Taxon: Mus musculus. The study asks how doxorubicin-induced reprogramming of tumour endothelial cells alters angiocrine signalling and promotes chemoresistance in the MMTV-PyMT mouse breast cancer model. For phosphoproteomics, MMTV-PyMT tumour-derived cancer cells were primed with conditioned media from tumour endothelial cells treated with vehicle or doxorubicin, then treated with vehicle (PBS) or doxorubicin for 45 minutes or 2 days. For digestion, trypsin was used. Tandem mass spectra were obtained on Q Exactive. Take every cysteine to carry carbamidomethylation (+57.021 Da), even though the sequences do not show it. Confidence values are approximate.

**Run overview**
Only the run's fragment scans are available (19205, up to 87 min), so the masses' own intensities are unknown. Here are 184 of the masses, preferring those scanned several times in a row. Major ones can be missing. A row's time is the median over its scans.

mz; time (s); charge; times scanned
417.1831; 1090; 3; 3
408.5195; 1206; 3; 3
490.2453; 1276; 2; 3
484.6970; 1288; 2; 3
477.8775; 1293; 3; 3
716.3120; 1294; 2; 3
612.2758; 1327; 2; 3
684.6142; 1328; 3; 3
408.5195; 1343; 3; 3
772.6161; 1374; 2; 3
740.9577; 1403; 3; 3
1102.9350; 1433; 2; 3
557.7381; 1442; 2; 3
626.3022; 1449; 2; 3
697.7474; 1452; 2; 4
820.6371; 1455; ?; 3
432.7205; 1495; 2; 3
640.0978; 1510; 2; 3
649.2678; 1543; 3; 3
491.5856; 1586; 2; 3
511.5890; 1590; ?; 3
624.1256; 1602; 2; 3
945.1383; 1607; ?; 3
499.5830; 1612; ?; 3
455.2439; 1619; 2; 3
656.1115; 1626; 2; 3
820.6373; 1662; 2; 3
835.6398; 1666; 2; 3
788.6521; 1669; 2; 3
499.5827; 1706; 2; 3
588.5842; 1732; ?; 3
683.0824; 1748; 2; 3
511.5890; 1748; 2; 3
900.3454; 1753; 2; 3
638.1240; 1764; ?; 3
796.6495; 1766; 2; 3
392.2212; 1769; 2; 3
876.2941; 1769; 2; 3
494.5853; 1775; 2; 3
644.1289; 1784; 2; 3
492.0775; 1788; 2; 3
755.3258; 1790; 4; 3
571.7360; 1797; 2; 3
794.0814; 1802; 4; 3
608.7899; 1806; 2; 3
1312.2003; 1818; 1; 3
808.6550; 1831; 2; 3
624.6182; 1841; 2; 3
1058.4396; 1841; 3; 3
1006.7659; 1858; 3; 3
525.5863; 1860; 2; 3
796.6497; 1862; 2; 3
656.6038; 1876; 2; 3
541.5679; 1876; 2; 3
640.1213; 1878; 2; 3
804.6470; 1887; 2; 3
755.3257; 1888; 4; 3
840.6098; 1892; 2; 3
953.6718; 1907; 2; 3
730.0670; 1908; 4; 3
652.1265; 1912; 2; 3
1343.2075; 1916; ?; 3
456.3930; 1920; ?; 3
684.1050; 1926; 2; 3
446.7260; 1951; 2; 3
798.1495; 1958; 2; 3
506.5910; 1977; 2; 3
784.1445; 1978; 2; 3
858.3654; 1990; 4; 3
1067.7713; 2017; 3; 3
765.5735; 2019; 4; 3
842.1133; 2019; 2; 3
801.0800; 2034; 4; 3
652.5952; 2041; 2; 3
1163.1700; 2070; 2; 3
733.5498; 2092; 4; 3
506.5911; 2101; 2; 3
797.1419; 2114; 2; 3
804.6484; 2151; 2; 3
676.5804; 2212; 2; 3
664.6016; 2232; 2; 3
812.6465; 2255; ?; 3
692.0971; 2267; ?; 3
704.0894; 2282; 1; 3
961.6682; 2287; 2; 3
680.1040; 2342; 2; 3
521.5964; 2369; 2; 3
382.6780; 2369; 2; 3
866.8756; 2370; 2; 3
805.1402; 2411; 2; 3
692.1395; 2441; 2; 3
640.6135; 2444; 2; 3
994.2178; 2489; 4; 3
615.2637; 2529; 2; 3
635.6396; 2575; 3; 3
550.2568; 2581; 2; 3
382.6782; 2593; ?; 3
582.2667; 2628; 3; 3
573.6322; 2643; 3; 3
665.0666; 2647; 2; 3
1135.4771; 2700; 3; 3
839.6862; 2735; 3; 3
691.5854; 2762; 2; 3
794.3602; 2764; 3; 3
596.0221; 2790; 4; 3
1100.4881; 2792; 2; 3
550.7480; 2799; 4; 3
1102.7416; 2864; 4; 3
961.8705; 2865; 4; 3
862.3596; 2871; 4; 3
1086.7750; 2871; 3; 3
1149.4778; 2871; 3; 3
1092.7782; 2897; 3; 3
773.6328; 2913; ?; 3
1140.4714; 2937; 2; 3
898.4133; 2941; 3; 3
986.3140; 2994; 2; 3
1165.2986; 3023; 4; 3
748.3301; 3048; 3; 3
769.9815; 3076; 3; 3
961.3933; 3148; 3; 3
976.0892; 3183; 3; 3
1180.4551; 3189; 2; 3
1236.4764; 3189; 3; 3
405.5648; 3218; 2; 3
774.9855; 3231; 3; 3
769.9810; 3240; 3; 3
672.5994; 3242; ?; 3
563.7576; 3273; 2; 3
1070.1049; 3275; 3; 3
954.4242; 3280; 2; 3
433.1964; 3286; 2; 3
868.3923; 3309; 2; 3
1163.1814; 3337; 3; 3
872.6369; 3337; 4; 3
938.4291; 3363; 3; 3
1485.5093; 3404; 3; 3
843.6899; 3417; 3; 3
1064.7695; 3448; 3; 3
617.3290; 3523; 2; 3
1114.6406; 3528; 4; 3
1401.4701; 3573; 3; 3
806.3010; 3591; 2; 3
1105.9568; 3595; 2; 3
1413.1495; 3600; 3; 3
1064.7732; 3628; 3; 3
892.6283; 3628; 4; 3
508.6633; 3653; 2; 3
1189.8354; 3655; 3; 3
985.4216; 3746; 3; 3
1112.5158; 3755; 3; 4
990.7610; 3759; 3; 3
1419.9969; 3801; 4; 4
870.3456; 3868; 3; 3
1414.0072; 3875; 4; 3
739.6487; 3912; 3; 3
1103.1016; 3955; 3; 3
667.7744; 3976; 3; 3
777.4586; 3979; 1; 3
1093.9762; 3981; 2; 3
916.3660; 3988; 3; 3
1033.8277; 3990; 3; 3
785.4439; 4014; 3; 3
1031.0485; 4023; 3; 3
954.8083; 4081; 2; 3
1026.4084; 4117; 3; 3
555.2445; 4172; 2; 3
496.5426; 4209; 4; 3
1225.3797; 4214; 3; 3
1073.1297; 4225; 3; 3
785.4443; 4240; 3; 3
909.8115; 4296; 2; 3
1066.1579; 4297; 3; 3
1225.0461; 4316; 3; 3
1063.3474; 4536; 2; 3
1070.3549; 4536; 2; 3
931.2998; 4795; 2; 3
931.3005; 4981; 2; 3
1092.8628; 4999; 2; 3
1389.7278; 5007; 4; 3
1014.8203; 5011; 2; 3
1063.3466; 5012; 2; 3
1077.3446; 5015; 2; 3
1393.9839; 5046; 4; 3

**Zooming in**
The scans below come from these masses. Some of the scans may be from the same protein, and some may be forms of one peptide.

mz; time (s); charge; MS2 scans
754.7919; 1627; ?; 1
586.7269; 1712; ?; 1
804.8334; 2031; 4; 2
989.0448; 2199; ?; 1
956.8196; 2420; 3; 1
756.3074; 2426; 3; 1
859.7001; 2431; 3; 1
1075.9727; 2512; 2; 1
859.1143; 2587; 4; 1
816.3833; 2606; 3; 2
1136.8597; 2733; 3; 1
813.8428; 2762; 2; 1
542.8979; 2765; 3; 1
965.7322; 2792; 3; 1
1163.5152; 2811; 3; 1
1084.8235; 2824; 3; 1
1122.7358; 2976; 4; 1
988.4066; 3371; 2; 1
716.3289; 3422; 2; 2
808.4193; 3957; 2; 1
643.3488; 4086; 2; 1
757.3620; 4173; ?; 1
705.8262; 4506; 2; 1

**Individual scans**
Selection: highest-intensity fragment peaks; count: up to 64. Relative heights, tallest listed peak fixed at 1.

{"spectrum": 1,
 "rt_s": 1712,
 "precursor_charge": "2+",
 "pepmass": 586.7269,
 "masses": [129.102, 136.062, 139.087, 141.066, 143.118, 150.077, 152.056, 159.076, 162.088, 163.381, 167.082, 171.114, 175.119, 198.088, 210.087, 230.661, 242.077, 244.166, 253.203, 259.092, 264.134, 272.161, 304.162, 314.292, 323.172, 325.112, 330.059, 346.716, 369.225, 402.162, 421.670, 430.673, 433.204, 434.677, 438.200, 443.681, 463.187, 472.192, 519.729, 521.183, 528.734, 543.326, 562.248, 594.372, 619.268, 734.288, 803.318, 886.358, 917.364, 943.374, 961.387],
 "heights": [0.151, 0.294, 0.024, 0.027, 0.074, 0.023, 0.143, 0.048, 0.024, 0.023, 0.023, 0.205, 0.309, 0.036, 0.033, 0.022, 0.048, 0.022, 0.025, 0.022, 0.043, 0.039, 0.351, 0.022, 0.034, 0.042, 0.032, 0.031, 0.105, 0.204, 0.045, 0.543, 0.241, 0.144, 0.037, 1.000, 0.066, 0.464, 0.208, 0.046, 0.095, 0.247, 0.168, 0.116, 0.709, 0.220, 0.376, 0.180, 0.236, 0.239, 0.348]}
Peptide: LGTS(+79.97)DGEEER - 99%
Peak annotations: GT-H2O internal (141.066) | a2 (143.118) | GT internal (159.076) | b2 (171.114) | y1 (175.119) | a3 (244.166) | EE internal (259.092) | b3 (272.161) | y2 (304.162) | y7-H3PO4++ (402.162) | y3 (433.204) | y9-H2O++ (521.183) | y4 (562.248) | y5 (619.268) | y6 (734.288) | y7-H3PO4 (803.318) | y9-H3PO4 (961.387)

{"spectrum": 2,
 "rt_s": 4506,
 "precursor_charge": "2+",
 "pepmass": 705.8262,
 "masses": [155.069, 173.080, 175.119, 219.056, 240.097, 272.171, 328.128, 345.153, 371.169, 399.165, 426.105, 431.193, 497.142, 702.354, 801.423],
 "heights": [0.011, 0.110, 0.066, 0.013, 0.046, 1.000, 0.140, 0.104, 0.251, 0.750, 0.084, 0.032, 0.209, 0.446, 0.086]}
Peptide: no peptide assigned

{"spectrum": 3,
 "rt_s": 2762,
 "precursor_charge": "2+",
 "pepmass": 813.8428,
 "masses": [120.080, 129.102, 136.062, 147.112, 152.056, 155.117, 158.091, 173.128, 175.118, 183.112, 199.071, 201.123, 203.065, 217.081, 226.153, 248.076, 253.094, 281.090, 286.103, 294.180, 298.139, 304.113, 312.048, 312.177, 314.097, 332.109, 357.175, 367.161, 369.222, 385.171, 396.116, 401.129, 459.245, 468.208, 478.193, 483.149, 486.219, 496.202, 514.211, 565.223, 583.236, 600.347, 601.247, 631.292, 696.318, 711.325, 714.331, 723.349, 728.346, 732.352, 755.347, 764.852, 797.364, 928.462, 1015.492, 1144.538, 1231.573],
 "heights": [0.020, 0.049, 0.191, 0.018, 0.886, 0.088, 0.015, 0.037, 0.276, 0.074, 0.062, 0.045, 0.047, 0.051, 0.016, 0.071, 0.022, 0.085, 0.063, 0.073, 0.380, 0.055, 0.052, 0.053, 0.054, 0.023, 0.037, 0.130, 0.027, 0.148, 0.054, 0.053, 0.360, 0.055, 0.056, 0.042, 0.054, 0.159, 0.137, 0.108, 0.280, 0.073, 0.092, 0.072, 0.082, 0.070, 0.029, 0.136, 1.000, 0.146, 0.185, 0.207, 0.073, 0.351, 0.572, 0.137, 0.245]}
Peptide: S(+79.97)LDSESISPGDFHR - 99%
Peak annotations: F immonium (120.080) | y1-NH3 (158.091) | SI-CO internal (173.128) | y1 (175.118) | b2-H3PO4 (183.112) | SE-H2O internal (199.071) | SI internal (201.123) | DS internal (203.065) | SE internal (217.081) | a2 (253.094) | b2 (281.090) | SES-H2O internal (286.103) | b3-H3PO4 (298.139) | SES internal (304.113) | y2 (312.177) | DSE-H2O internal (314.097) | DSE internal (332.109) | b4-H3PO4 (385.171) | b3 (396.116) | y3 (459.245) | b4 (483.149) | b5-H3PO4 (514.211) | b6-H3PO4 (601.247) | y5 (631.292) | y6-NH3 (711.325) | b7-H3PO4 (714.331) | y6 (728.346) | parent-H3PO4++ (764.852) | y7-H2O (797.364) | y8 (928.462) | y9 (1015.492) | y10 (1144.538) | y11 (1231.573)

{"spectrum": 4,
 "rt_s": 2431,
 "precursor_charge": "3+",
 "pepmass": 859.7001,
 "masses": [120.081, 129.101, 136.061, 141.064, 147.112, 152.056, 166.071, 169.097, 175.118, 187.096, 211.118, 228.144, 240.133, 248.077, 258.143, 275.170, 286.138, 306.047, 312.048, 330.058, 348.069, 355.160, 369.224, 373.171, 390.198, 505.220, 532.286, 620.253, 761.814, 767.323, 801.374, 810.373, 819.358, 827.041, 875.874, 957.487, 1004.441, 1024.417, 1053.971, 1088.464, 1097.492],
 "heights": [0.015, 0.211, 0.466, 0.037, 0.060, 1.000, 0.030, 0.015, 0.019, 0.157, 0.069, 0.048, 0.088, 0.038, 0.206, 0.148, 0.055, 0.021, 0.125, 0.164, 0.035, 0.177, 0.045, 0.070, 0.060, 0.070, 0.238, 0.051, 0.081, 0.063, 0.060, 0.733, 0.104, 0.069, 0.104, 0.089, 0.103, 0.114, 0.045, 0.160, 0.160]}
Peptide: ADVSVEKLDGES(+79.97)DKEQFDDDQK - 99%
Peak annotations: F immonium (120.081) | y1-H2O (129.101) | y1 (147.112) | a3 (258.143) | y2 (275.170) | b3 (286.138) | b4-H2O (355.160) | b4 (373.171) | y3 (390.198) | y4 (505.220) | y5 (620.253) | y13-H3PO4++ (761.814) | y6 (767.323) | parent-H3PO4+++ (827.041) | y15-H3PO4++ (875.874) | b9 (957.487) | y17-H3PO4++ (1004.441) | y8 (1024.417) | y18-H3PO4++ (1053.971) | y19-H3PO4++ (1097.492)

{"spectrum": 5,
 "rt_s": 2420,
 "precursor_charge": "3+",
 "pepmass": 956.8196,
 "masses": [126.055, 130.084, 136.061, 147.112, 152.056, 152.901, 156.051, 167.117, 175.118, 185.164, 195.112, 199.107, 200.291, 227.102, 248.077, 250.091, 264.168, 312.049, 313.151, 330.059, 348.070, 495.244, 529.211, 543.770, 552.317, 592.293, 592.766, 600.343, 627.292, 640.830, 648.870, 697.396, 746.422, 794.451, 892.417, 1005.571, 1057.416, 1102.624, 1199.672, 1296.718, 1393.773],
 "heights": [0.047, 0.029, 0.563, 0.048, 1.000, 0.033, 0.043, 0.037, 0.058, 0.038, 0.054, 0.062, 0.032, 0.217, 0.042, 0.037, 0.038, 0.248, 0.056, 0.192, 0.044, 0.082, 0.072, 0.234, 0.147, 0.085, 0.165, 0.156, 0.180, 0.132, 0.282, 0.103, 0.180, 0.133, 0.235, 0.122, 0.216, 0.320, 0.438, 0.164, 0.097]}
Peptide: VISHDRDS(+79.97)PPPPPPPPPPPQPQPTLK - 75%; or VIS(+79.97)HDRDSPPPPPPPPPPPQPQPTLK - 15%
Too few site-determining ions to place the modification firmly.
Peak annotations (first sequence): y1-NH3 (130.084) | y1 (147.112) | PP-CO internal (167.117) | a2 (185.164) | PP internal (195.112) | PT internal (199.107) | b9-H3PO4++ (495.244) | b10-H3PO4++ (543.770) | b11-H3PO4++ (592.293) | b10++ (592.766) | y11++ (600.343) | b12-H3PO4++ (640.830) | y12++ (648.870) | y13++ (697.396) | y15++ (794.451) | b8-H3PO4 (892.417) | y9 (1005.571) | y10 (1102.624) | y11 (1199.672) | y12 (1296.718) | y13 (1393.773)

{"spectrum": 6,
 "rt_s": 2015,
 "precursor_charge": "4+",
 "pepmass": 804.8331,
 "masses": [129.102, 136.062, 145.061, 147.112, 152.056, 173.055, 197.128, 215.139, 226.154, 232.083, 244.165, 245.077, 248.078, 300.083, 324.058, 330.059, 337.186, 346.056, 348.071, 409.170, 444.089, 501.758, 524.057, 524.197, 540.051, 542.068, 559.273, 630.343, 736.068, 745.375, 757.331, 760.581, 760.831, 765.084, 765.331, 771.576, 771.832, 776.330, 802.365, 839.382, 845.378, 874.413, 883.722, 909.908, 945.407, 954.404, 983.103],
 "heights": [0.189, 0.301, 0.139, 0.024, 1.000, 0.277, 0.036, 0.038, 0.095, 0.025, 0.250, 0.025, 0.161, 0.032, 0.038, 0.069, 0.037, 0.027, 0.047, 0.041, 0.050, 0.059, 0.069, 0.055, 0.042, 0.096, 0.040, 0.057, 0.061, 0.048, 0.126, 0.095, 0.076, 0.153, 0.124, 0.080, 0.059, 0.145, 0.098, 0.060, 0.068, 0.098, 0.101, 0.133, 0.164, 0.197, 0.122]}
Peptide: not identified

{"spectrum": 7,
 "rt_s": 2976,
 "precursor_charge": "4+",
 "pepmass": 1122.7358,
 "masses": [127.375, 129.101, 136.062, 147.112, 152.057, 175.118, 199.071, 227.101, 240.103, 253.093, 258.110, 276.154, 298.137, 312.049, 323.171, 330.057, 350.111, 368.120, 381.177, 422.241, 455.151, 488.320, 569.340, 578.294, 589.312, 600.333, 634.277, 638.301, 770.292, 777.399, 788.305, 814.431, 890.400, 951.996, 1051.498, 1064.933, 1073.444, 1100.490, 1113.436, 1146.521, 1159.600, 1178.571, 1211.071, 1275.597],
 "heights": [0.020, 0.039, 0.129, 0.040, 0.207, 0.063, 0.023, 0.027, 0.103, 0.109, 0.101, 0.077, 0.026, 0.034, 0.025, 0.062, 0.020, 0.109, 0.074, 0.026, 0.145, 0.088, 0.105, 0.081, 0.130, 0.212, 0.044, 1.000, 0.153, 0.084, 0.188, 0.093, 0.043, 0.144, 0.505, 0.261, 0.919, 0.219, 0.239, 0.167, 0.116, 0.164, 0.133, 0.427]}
Peptide: unassigned

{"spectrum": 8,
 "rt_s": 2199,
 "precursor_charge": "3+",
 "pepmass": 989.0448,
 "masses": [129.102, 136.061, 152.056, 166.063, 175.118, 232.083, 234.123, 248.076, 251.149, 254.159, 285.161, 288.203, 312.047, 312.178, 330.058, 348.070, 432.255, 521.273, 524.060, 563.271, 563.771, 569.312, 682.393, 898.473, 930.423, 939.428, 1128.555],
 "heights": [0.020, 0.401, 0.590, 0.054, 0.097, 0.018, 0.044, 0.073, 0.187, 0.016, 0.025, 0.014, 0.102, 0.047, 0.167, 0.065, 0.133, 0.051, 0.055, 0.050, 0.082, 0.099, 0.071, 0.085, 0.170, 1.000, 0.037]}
Peptide: LHNENAEM(+15.99)DS(+79.97)DSSS(+79.97)SGTETDLHGSLR - 10%; or LHNENAEM(+15.99)DS(+79.97)DSS(+79.97)SSGTETDLHGSLR - 10%; or LHNENAEM(+15.99)DS(+79.97)DS(+79.97)SSSGTETDLHGSLR - 10%; or LHNENAEM(+15.99)DSDS(+79.97)SS(+79.97)SGTETDLHGSLR - 10%
Too few site-determining ions to place the modification firmly.
Peak annotations (first sequence): y1 (175.118) | b2 (251.149) | y5++ (285.161) | y2 (288.203) | y4 (432.255) | y5 (569.312) | y6 (682.393) | y8 (898.473) | y10 (1128.555)

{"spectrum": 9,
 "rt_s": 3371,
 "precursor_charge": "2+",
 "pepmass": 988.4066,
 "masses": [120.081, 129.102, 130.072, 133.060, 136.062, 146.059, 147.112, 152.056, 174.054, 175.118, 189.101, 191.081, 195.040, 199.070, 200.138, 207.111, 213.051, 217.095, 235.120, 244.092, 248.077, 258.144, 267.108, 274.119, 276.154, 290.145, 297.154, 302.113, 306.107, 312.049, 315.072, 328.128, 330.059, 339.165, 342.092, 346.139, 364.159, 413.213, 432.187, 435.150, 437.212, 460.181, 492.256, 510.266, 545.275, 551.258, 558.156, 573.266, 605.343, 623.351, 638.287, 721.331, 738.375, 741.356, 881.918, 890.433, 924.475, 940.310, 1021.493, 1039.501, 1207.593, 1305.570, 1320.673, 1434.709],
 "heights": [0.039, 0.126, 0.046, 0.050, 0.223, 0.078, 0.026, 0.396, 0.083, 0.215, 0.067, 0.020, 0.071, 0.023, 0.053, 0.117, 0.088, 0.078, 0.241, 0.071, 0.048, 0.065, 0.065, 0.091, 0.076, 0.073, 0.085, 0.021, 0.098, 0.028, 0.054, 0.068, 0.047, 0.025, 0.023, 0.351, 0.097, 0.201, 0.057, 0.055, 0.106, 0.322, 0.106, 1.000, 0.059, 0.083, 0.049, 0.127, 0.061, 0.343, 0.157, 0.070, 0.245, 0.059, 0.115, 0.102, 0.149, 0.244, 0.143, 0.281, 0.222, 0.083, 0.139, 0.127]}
Peptide: S(+79.97)FENIS(+79.97)VDSVDLPHEK - 99%
Peak annotations: F immonium (120.081) | y1-H2O (129.102) | y1 (147.112) | b2-H3PO4 (217.095) | EN internal (244.092) | y2-H2O (258.144) | HE internal (267.108) | y2 (276.154) | b2 (315.072) | b3-H3PO4 (346.139) | PHE internal (364.159) | y3 (413.213) | b4-H3PO4 (460.181) | y4-H2O (492.256) | y4 (510.266) | b4 (558.156) | b5-H3PO4 (573.266) | y5-H2O (605.343) | y5 (623.351) | y6 (738.375) | y8 (924.475) | y9-H2O (1021.493) | y9 (1039.501) | y11-H3PO4 (1207.593) | y11 (1305.570) | y12-H3PO4 (1320.673) | y13-H3PO4 (1434.709)

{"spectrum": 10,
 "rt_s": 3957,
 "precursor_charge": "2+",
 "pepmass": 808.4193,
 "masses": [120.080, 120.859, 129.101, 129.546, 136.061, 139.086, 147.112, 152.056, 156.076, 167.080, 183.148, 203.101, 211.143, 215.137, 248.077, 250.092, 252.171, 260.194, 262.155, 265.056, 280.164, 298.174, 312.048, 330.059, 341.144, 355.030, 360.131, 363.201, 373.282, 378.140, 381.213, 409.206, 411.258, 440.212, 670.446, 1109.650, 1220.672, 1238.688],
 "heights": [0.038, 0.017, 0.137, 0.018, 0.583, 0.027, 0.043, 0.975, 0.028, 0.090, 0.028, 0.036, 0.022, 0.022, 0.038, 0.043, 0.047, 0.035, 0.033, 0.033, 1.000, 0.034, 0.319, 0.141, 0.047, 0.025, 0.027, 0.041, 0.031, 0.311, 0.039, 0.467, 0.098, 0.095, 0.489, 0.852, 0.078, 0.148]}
Peptide: S(+79.97)PLEPENVPSLLLK - 99%
Peak annotations: y1-H2O (129.101) | y1 (147.112) | b2-H3PO4 (167.080) | PL-CO internal (183.148) | PL internal (211.143) | y2 (260.194) | b2 (265.056) | b3-H3PO4 (280.164) | PSL internal (298.174) | PEN internal (341.144) | b3-H2O (360.131) | y3 (373.282) | b3 (378.140) | b4-H3PO4 (409.206) | PSLL internal (411.258) | PENV internal (440.212) | y6 (670.446) | y10 (1109.650) | y11-H2O (1220.672) | y11 (1238.688)

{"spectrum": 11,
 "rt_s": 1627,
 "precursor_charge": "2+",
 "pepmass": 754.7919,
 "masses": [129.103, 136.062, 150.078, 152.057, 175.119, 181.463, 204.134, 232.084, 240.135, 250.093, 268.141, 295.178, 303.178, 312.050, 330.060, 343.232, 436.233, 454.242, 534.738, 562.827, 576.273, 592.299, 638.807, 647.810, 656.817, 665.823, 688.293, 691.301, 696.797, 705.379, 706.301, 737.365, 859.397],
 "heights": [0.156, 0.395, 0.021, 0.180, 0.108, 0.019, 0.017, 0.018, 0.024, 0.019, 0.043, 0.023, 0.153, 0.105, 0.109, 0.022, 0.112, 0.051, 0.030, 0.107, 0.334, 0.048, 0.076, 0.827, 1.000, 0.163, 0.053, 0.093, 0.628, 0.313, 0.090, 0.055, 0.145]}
Peptide: ERS(+79.97)VS(+79.97)VDSGEQR - 90%
Peak annotations: y1 (175.119) | b2-H2O (268.141) | y2 (303.178) | b4-H3PO4 (454.242) | y5 (576.273) | y6 (691.301) | y8-H3PO4 (859.397)

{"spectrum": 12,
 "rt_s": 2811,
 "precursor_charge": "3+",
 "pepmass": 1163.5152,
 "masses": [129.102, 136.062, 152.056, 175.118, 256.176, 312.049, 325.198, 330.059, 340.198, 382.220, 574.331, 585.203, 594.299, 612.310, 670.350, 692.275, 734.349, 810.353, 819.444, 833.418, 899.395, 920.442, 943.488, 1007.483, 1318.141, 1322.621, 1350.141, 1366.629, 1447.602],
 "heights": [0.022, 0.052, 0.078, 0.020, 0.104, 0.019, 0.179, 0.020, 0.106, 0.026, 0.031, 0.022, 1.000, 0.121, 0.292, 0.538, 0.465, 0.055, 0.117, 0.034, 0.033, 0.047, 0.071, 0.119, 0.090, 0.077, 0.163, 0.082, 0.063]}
Peptide: RVS(+79.97)GPDPKPGSNCS(+79.97)PAQSALSEVSSVPTNGM(+15.99)AK - 70%; or RVS(+79.97)GPDPKPGS(+79.97)NCSPAQSALSEVSSVPTNGM(+15.99)AK - 15%
Too few site-determining ions to place the modification firmly.
Peak annotations (first sequence): y1-H2O (129.102) | b2 (256.176) | b3-H3PO4 (325.198) | b4-H3PO4 (382.220) | b6-H3PO4 (594.299) | y7-CH4SO (670.350) | b6 (692.275) | y7 (734.349) | b8-H3PO4 (819.444) | y8 (833.418) | b17-H3PO4++ (899.395) | y9 (920.442) | y10-CH4SO (943.488) | y10 (1007.483) | y13 (1322.621) | y27-H3PO4++ (1350.141)

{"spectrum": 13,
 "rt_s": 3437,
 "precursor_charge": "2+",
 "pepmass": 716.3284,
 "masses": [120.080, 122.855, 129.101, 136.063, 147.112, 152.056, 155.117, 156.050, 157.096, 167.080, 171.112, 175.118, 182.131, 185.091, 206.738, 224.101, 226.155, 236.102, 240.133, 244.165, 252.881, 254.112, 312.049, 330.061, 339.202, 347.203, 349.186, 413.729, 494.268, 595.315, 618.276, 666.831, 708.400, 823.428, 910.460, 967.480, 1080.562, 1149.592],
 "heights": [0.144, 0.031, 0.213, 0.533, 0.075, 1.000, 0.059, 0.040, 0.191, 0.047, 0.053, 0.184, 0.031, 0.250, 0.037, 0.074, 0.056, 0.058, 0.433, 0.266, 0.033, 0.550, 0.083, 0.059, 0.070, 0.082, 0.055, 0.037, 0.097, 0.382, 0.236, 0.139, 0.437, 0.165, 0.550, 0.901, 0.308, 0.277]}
Peptide: SPS(+79.97)LGSDLTFATR - 90%; or S(+79.97)PSLGSDLTFATR - 5%
Too few site-determining ions to place the modification firmly.
Peak annotations (first sequence): F immonium (120.080) | a2 (157.096) | b2-H2O (167.080) | LG internal (171.112) | y1 (175.118) | b2 (185.091) | b3-H3PO4 (254.112) | y3 (347.203) | y4 (494.268) | y5 (595.315) | y6 (708.400) | y7 (823.428) | y8 (910.460) | y9 (967.480) | y10 (1080.562) | y11-H3PO4 (1149.592)

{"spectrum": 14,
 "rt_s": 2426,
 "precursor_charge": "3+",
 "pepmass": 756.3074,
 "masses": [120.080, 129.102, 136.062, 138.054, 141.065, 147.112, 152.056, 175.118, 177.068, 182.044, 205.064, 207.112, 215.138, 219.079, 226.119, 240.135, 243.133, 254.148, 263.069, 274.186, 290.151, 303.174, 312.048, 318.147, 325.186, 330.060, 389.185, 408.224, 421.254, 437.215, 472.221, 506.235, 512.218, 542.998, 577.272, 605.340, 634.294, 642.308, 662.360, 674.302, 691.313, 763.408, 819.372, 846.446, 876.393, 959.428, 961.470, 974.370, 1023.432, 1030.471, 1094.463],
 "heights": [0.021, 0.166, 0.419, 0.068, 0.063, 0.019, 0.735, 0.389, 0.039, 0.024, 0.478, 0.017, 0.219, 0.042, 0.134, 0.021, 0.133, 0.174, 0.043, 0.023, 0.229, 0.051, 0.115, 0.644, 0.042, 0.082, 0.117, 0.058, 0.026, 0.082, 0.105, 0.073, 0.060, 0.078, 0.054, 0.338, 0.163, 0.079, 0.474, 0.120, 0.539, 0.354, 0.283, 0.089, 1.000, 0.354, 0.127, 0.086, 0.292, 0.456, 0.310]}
Peptide: LEEDRCSNS(+79.97)ADM(+15.99)TGPSFVR - 55%; or LEEDRCS(+79.97)NSADM(+15.99)TGPSFVR - 35%
Too few site-determining ions to place the modification firmly.
Peak annotations (first sequence): F immonium (120.080) | y1 (175.118) | a2 (215.138) | b2 (243.133) | y2 (274.186) | y5++ (303.174) | y3 (421.254) | y5 (605.340) | y6 (662.360) | y7 (763.408) | y8-CH4SO (846.446) | y9-CH4SO (961.470)

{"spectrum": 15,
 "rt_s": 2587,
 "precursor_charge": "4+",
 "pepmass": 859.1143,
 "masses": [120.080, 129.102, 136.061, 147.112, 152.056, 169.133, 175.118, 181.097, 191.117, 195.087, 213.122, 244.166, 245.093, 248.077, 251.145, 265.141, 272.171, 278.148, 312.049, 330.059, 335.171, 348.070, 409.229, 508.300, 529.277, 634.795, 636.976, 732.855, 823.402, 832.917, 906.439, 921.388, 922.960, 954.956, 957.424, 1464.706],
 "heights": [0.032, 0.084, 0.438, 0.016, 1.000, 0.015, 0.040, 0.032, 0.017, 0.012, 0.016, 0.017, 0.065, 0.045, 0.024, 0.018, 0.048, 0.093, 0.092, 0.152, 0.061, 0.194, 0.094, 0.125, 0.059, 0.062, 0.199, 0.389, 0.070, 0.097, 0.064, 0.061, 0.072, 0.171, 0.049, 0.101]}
Peptide: T(+79.97)PPGPPPPDDDEDDPM(+15.99)SLPVSGDKEEDVPHR - 90%
Peak annotations: y1 (175.118) | b2-H3PO4 (181.097) | b3-H3PO4 (278.148) | b4-H3PO4 (335.171) | y3 (409.229) | y4 (508.300) | b6-H3PO4 (529.277) | y11++ (634.795) | y17+++ (636.976) | y13++ (732.855) | y15++ (832.917) | y16++ (906.439) | y17-CH4SO++ (922.960) | y17++ (954.956) | y13 (1464.706)

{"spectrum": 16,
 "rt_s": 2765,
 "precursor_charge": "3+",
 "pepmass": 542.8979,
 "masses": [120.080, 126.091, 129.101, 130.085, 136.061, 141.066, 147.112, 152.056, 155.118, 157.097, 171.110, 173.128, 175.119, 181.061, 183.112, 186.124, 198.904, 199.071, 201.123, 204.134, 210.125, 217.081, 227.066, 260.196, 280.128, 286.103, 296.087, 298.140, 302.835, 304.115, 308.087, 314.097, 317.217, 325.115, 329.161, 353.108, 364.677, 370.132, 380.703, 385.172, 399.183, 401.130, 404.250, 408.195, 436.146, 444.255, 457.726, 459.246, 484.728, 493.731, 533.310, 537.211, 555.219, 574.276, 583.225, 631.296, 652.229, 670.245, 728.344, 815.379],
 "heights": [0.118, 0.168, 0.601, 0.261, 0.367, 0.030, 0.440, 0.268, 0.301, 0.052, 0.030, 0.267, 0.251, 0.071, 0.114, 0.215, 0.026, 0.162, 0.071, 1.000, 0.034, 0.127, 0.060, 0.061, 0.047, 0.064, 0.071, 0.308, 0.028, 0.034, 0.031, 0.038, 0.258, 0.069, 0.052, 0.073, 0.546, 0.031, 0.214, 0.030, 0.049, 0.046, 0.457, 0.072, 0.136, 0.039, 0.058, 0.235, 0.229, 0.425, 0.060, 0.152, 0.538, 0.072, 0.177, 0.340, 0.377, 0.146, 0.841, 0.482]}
Same neutral mass as scan 3, at another charge and at about the same time. Shared peaks include scan 3's y1, y3, y5 and y6.
Peptide: S(+79.97)LDSESISPGDFHR - 75%; or SLDS(+79.97)ESISPGDFHR - 20%
Too few site-determining ions to place the modification firmly.
Peak annotations (first sequence): F immonium (120.080) | y1 (175.119) | b2-H3PO4 (183.112) | SES-H2O internal (286.103) | b3-H3PO4 (298.140) | SES internal (304.115) | y6++ (364.677) | b4-H3PO4 (385.172) | y7-H2O++ (399.183) | y7++ (408.195) | y3 (459.246) | y4 (574.276) | y5 (631.296) | y6 (728.344) | y7 (815.379)

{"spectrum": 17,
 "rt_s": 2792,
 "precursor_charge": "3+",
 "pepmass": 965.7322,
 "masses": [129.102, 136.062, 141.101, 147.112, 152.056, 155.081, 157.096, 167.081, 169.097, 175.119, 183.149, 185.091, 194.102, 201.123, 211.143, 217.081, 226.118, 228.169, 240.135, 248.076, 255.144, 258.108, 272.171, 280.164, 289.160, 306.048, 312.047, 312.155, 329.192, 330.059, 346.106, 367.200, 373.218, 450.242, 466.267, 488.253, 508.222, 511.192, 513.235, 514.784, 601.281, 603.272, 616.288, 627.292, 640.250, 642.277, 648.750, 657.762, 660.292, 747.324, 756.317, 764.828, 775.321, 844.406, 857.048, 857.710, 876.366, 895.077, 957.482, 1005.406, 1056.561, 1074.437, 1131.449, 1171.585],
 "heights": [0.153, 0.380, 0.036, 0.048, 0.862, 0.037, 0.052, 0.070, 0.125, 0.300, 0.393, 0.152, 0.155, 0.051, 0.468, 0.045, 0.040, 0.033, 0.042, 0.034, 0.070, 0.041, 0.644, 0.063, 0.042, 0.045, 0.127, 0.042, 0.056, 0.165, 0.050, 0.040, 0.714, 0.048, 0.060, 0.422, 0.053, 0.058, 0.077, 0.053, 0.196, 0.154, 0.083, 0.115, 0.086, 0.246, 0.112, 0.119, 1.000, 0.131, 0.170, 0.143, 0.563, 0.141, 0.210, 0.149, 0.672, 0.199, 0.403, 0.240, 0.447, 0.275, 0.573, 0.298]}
Peptide: LPSSTDKEVVDTLS(+79.97)NGS(+79.97)ETDGDDTPR - 70%; or LPSSTDKEVVDT(+79.97)LSNGS(+79.97)ETDGDDTPR - 30%
Too few site-determining ions to place the modification firmly.
Peak annotations (first sequence): PS-CO internal (157.096) | PS-H2O internal (167.081) | y1 (175.119) | a2 (183.149) | PS internal (185.091) | b2 (211.143) | TD internal (217.081) | y2-NH3 (255.144) | y2 (272.171) | b3-H2O (280.164) | b4-H2O (367.200) | y3 (373.218) | b6 (601.281) | y5 (603.272) | PSSTDK internal (616.288) | y6-H2O (642.277) | y6 (660.292) | y7 (775.321) | y8 (876.366) | b9 (957.482) | y9 (1005.406) | b10 (1056.561) | y10-H3PO4 (1074.437) | y11-H3PO4 (1131.449) | b11 (1171.585)

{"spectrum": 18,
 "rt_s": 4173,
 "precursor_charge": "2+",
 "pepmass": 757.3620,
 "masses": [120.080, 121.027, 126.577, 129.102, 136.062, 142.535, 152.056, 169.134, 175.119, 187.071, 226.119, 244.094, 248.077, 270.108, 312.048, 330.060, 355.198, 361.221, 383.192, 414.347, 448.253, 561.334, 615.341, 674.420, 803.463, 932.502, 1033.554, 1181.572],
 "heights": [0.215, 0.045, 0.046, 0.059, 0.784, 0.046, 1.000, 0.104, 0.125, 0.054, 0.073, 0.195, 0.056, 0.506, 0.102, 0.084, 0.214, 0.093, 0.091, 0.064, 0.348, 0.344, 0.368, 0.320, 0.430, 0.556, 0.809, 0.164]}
Peptide: ADT(+79.97)LTEEILSSVR - 99%
Peak annotations: y1 (175.119) | b2 (187.071) | b3-H3PO4 (270.108) | y3 (361.221) | b4-H3PO4 (383.192) | y4 (448.253) | y5 (561.334) | y11-H3PO4++ (615.341) | y6 (674.420) | y7 (803.463) | y8 (932.502) | y9 (1033.554)

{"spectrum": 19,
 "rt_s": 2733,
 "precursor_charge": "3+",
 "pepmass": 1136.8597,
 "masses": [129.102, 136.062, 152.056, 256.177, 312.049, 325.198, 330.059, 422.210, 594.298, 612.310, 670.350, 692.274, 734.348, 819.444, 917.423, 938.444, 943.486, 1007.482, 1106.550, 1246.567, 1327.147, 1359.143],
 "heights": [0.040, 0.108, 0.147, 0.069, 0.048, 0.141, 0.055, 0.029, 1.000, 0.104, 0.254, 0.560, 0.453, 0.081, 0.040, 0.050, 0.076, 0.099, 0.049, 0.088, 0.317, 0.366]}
Peptide: RVS(+79.97)GPDPKPGSNCSPAQSALSEVSSVPTNGM(+15.99)AK - 90%
Peak annotations: y1-H2O (129.102) | b2 (256.177) | b3-H3PO4 (325.198) | y4 (422.210) | b6-H3PO4 (594.298) | y7-CH4SO (670.350) | b6 (692.274) | y7 (734.348) | b8-H3PO4 (819.444) | b8 (917.423) | b19-H3PO4++ (938.444) | y10-CH4SO (943.486) | y10 (1007.482) | y11 (1106.550) | y25++ (1246.567) | y27-CH4SO++ (1327.147) | y27++ (1359.143)

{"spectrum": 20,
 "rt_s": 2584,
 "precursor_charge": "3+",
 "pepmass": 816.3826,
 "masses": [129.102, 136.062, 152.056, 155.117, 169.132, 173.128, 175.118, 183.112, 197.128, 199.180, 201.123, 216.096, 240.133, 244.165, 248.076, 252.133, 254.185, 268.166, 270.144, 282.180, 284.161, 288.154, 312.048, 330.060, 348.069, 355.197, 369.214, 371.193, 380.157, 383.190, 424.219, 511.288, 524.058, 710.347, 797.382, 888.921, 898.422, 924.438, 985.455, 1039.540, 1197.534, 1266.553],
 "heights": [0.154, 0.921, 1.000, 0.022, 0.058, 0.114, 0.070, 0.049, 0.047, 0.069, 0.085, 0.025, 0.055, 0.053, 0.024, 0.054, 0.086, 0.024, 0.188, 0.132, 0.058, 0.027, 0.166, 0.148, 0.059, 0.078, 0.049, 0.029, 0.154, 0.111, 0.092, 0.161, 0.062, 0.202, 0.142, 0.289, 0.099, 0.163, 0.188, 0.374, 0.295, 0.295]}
Peptide: LSSLTAPVGEKS(+79.97)PDSTSPSYSTR - 99%
Peak annotations: a2 (173.128) | y1 (175.118) | b2-H2O (183.112) | b2 (201.123) | APV internal (268.166) | b3-H2O (270.144) | b3 (288.154) | TAPV internal (369.214) | PVGE internal (383.190) | PVGEK internal (511.288) | y6 (710.347) | y7 (797.382) | y17-H3PO4++ (888.921) | y8 (898.422) | y18-H3PO4++ (924.438) | y9 (985.455) | y11 (1197.534) | y12-H3PO4 (1266.553)

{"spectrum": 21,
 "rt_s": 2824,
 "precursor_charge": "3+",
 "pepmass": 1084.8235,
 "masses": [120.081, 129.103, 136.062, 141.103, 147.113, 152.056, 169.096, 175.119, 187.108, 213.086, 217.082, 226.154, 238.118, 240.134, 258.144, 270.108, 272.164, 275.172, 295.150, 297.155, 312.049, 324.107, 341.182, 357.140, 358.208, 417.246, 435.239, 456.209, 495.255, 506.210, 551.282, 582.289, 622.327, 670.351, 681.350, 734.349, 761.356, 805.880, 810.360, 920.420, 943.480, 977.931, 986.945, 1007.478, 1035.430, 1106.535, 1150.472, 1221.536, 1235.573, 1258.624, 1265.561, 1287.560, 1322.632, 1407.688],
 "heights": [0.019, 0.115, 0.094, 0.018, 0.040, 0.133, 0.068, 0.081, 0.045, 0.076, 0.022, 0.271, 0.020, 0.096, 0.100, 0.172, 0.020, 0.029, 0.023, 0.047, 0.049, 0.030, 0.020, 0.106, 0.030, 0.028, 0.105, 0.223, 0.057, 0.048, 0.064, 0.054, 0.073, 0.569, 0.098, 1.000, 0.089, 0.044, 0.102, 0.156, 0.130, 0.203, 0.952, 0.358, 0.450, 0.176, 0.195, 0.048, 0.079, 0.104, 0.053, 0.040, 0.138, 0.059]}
Against scan 19, the neutral mass is about 156.11 Da lighter. Recurring here: that scan's y7, y10 and y11.
Peptide: VSGPDPKPGSNCS(+79.97)PAQSALSEVSSVPTNGM(+15.99)AK - 60%; or VSGPDPKPGSNCSPAQS(+79.97)ALSEVSSVPTNGM(+15.99)AK - 15%; or VSGPDPKPGS(+79.97)NCSPAQSALSEVSSVPTNGM(+15.99)AK - 10%
Too few site-determining ions to place the modification firmly.
Peak annotations (first sequence): y1-H2O (129.103) | y1 (147.113) | b2-H2O (169.096) | b2 (187.108) | GPD internal (270.108) | PAQ internal (297.155) | b4 (341.182) | SGPD internal (357.140) | y4-CH4SO (358.208) | b5 (456.209) | y7-CH4SO (670.351) | b7 (681.350) | y7 (734.349) | y10-CH4SO (943.480) | y10 (1007.478) | y11 (1106.535) | y12 (1235.573) | y13-CH4SO (1258.624) | b13-H3PO4 (1265.561) | y13 (1322.632)

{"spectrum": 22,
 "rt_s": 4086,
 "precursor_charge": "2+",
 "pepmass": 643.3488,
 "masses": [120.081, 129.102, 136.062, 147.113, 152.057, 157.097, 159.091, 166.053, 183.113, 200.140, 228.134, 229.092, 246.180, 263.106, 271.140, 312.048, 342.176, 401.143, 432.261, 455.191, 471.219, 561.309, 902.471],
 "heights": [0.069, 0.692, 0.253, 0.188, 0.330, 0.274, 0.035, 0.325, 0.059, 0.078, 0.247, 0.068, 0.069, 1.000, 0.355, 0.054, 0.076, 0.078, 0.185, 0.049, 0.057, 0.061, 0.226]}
Peptide: no peptide assigned

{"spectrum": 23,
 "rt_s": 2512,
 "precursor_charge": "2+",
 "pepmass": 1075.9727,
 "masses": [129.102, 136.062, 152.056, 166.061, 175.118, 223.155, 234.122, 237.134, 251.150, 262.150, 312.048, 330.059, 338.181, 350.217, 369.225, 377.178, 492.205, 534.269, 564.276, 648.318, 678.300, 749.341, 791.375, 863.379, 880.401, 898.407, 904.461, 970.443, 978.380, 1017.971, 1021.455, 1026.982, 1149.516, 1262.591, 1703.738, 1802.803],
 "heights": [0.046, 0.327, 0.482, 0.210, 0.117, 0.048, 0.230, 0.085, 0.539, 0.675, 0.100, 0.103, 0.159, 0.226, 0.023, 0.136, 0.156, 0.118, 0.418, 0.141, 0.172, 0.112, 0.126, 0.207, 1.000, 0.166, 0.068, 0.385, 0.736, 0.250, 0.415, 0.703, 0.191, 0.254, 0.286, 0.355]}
Peptide: IHVS(+79.97)DQELQSANASVDDSR - 99%
Peak annotations: y1 (175.118) | a2 (223.155) | HV internal (237.134) | b2 (251.150) | y2 (262.150) | b3 (350.217) | y3 (377.178) | y4 (492.205) | b5-H3PO4 (534.269) | y6 (678.300) | y7 (749.341) | b7-H3PO4 (791.375) | y8 (863.379) | b8-H3PO4 (904.461) | y18-H3PO4++ (970.443) | y10 (1021.455) | parent-H3PO4++ (1026.982) | y11 (1149.516) | y12 (1262.591) | y16-H3PO4 (1703.738) | y17-H3PO4 (1802.803)

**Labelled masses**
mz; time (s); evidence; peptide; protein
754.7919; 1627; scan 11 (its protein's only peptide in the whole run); ERS(+79.97)VS(+79.97)VDSGEQR; Bcl9l (rests on one peptide)
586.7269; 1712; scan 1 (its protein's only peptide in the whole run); LGTS(+79.97)DGEEER; Trmt10a (rests on one peptide)
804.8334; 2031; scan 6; unlabelled; -
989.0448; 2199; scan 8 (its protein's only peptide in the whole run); LHNENAEM(+15.99)DS(+79.97)DSSS(+79.97)SGTETDLHGSLR (only a guess); Ube2z, if the peptide is right (rests on one peptide)
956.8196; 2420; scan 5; VISHDRDS(+79.97)PPPPPPPPPPPQPQPTLK (site uncertain); Virma
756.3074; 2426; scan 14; LEEDRCSNS(+79.97)ADM(+15.99)TGPSFVR (site uncertain); Arhgap29
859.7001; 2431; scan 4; ADVSVEKLDGES(+79.97)DKEQFDDDQK; Camsap2
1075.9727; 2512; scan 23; IHVS(+79.97)DQELQSANASVDDSR; Uba1
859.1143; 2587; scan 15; T(+79.97)PPGPPPPDDDEDDPM(+15.99)SLPVSGDKEEDVPHR; Virma
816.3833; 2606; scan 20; LSSLTAPVGEKS(+79.97)PDSTSPSYSTR; Trappc12
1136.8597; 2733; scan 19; RVS(+79.97)GPDPKPGSNCSPAQSALSEVSSVPTNGM(+15.99)AK; Uba1
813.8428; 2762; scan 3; S(+79.97)LDSESISPGDFHR; Arhgap29
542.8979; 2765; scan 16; S(+79.97)LDSESISPGDFHR (site uncertain); Arhgap29
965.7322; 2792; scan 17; LPSSTDKEVVDTLS(+79.97)NGS(+79.97)ETDGDDTPR (site uncertain); Trappc12
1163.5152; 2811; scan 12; RVS(+79.97)GPDPKPGSNCS(+79.97)PAQSALSEVSSVPTNGM(+15.99)AK (site uncertain); Uba1
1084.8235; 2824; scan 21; VSGPDPKPGSNCS(+79.97)PAQSALSEVSSVPTNGM(+15.99)AK (site uncertain); Uba1
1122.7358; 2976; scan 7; unlabelled; -
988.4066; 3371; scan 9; S(+79.97)FENIS(+79.97)VDSVDLPHEK; Arhgap29
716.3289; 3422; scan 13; SPS(+79.97)LGSDLTFATR (site uncertain); Sntb2
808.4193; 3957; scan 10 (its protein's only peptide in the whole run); S(+79.97)PLEPENVPSLLLK; Tut4 (rests on one peptide)
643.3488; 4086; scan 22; unlabelled; -
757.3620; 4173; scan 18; ADT(+79.97)LTEEILSSVR; Crybg3
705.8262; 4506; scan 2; unlabelled; -

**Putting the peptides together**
- Scans 3, 9, 14 and 16: 3 peptides of Rho GTPase-activating protein 29 (Arhgap29, Q8CGF1). These scans cover residues 171-186, 515-533 and 554-567 of its 1266 residues.
- Scans 5 and 15: 2 peptides of Protein virilizer homolog (Virma, A2AIV2). These scans cover residues 131-156 and 184-214 of its 1811 residues.
- Scans 12, 19, 21 and 23: 3 peptides of Ubiquitin-like modifier-activating enzyme 1 (Uba1, Q02053). These scans cover residues 11-43 and 807-825 of its 1058 residues.
- Scans 17 and 20: 2 peptides of Trafficking protein particle complex subunit 12 (Trappc12, Q8K2L8). These scans cover residues 112-137 and 298-320 of its 797 residues.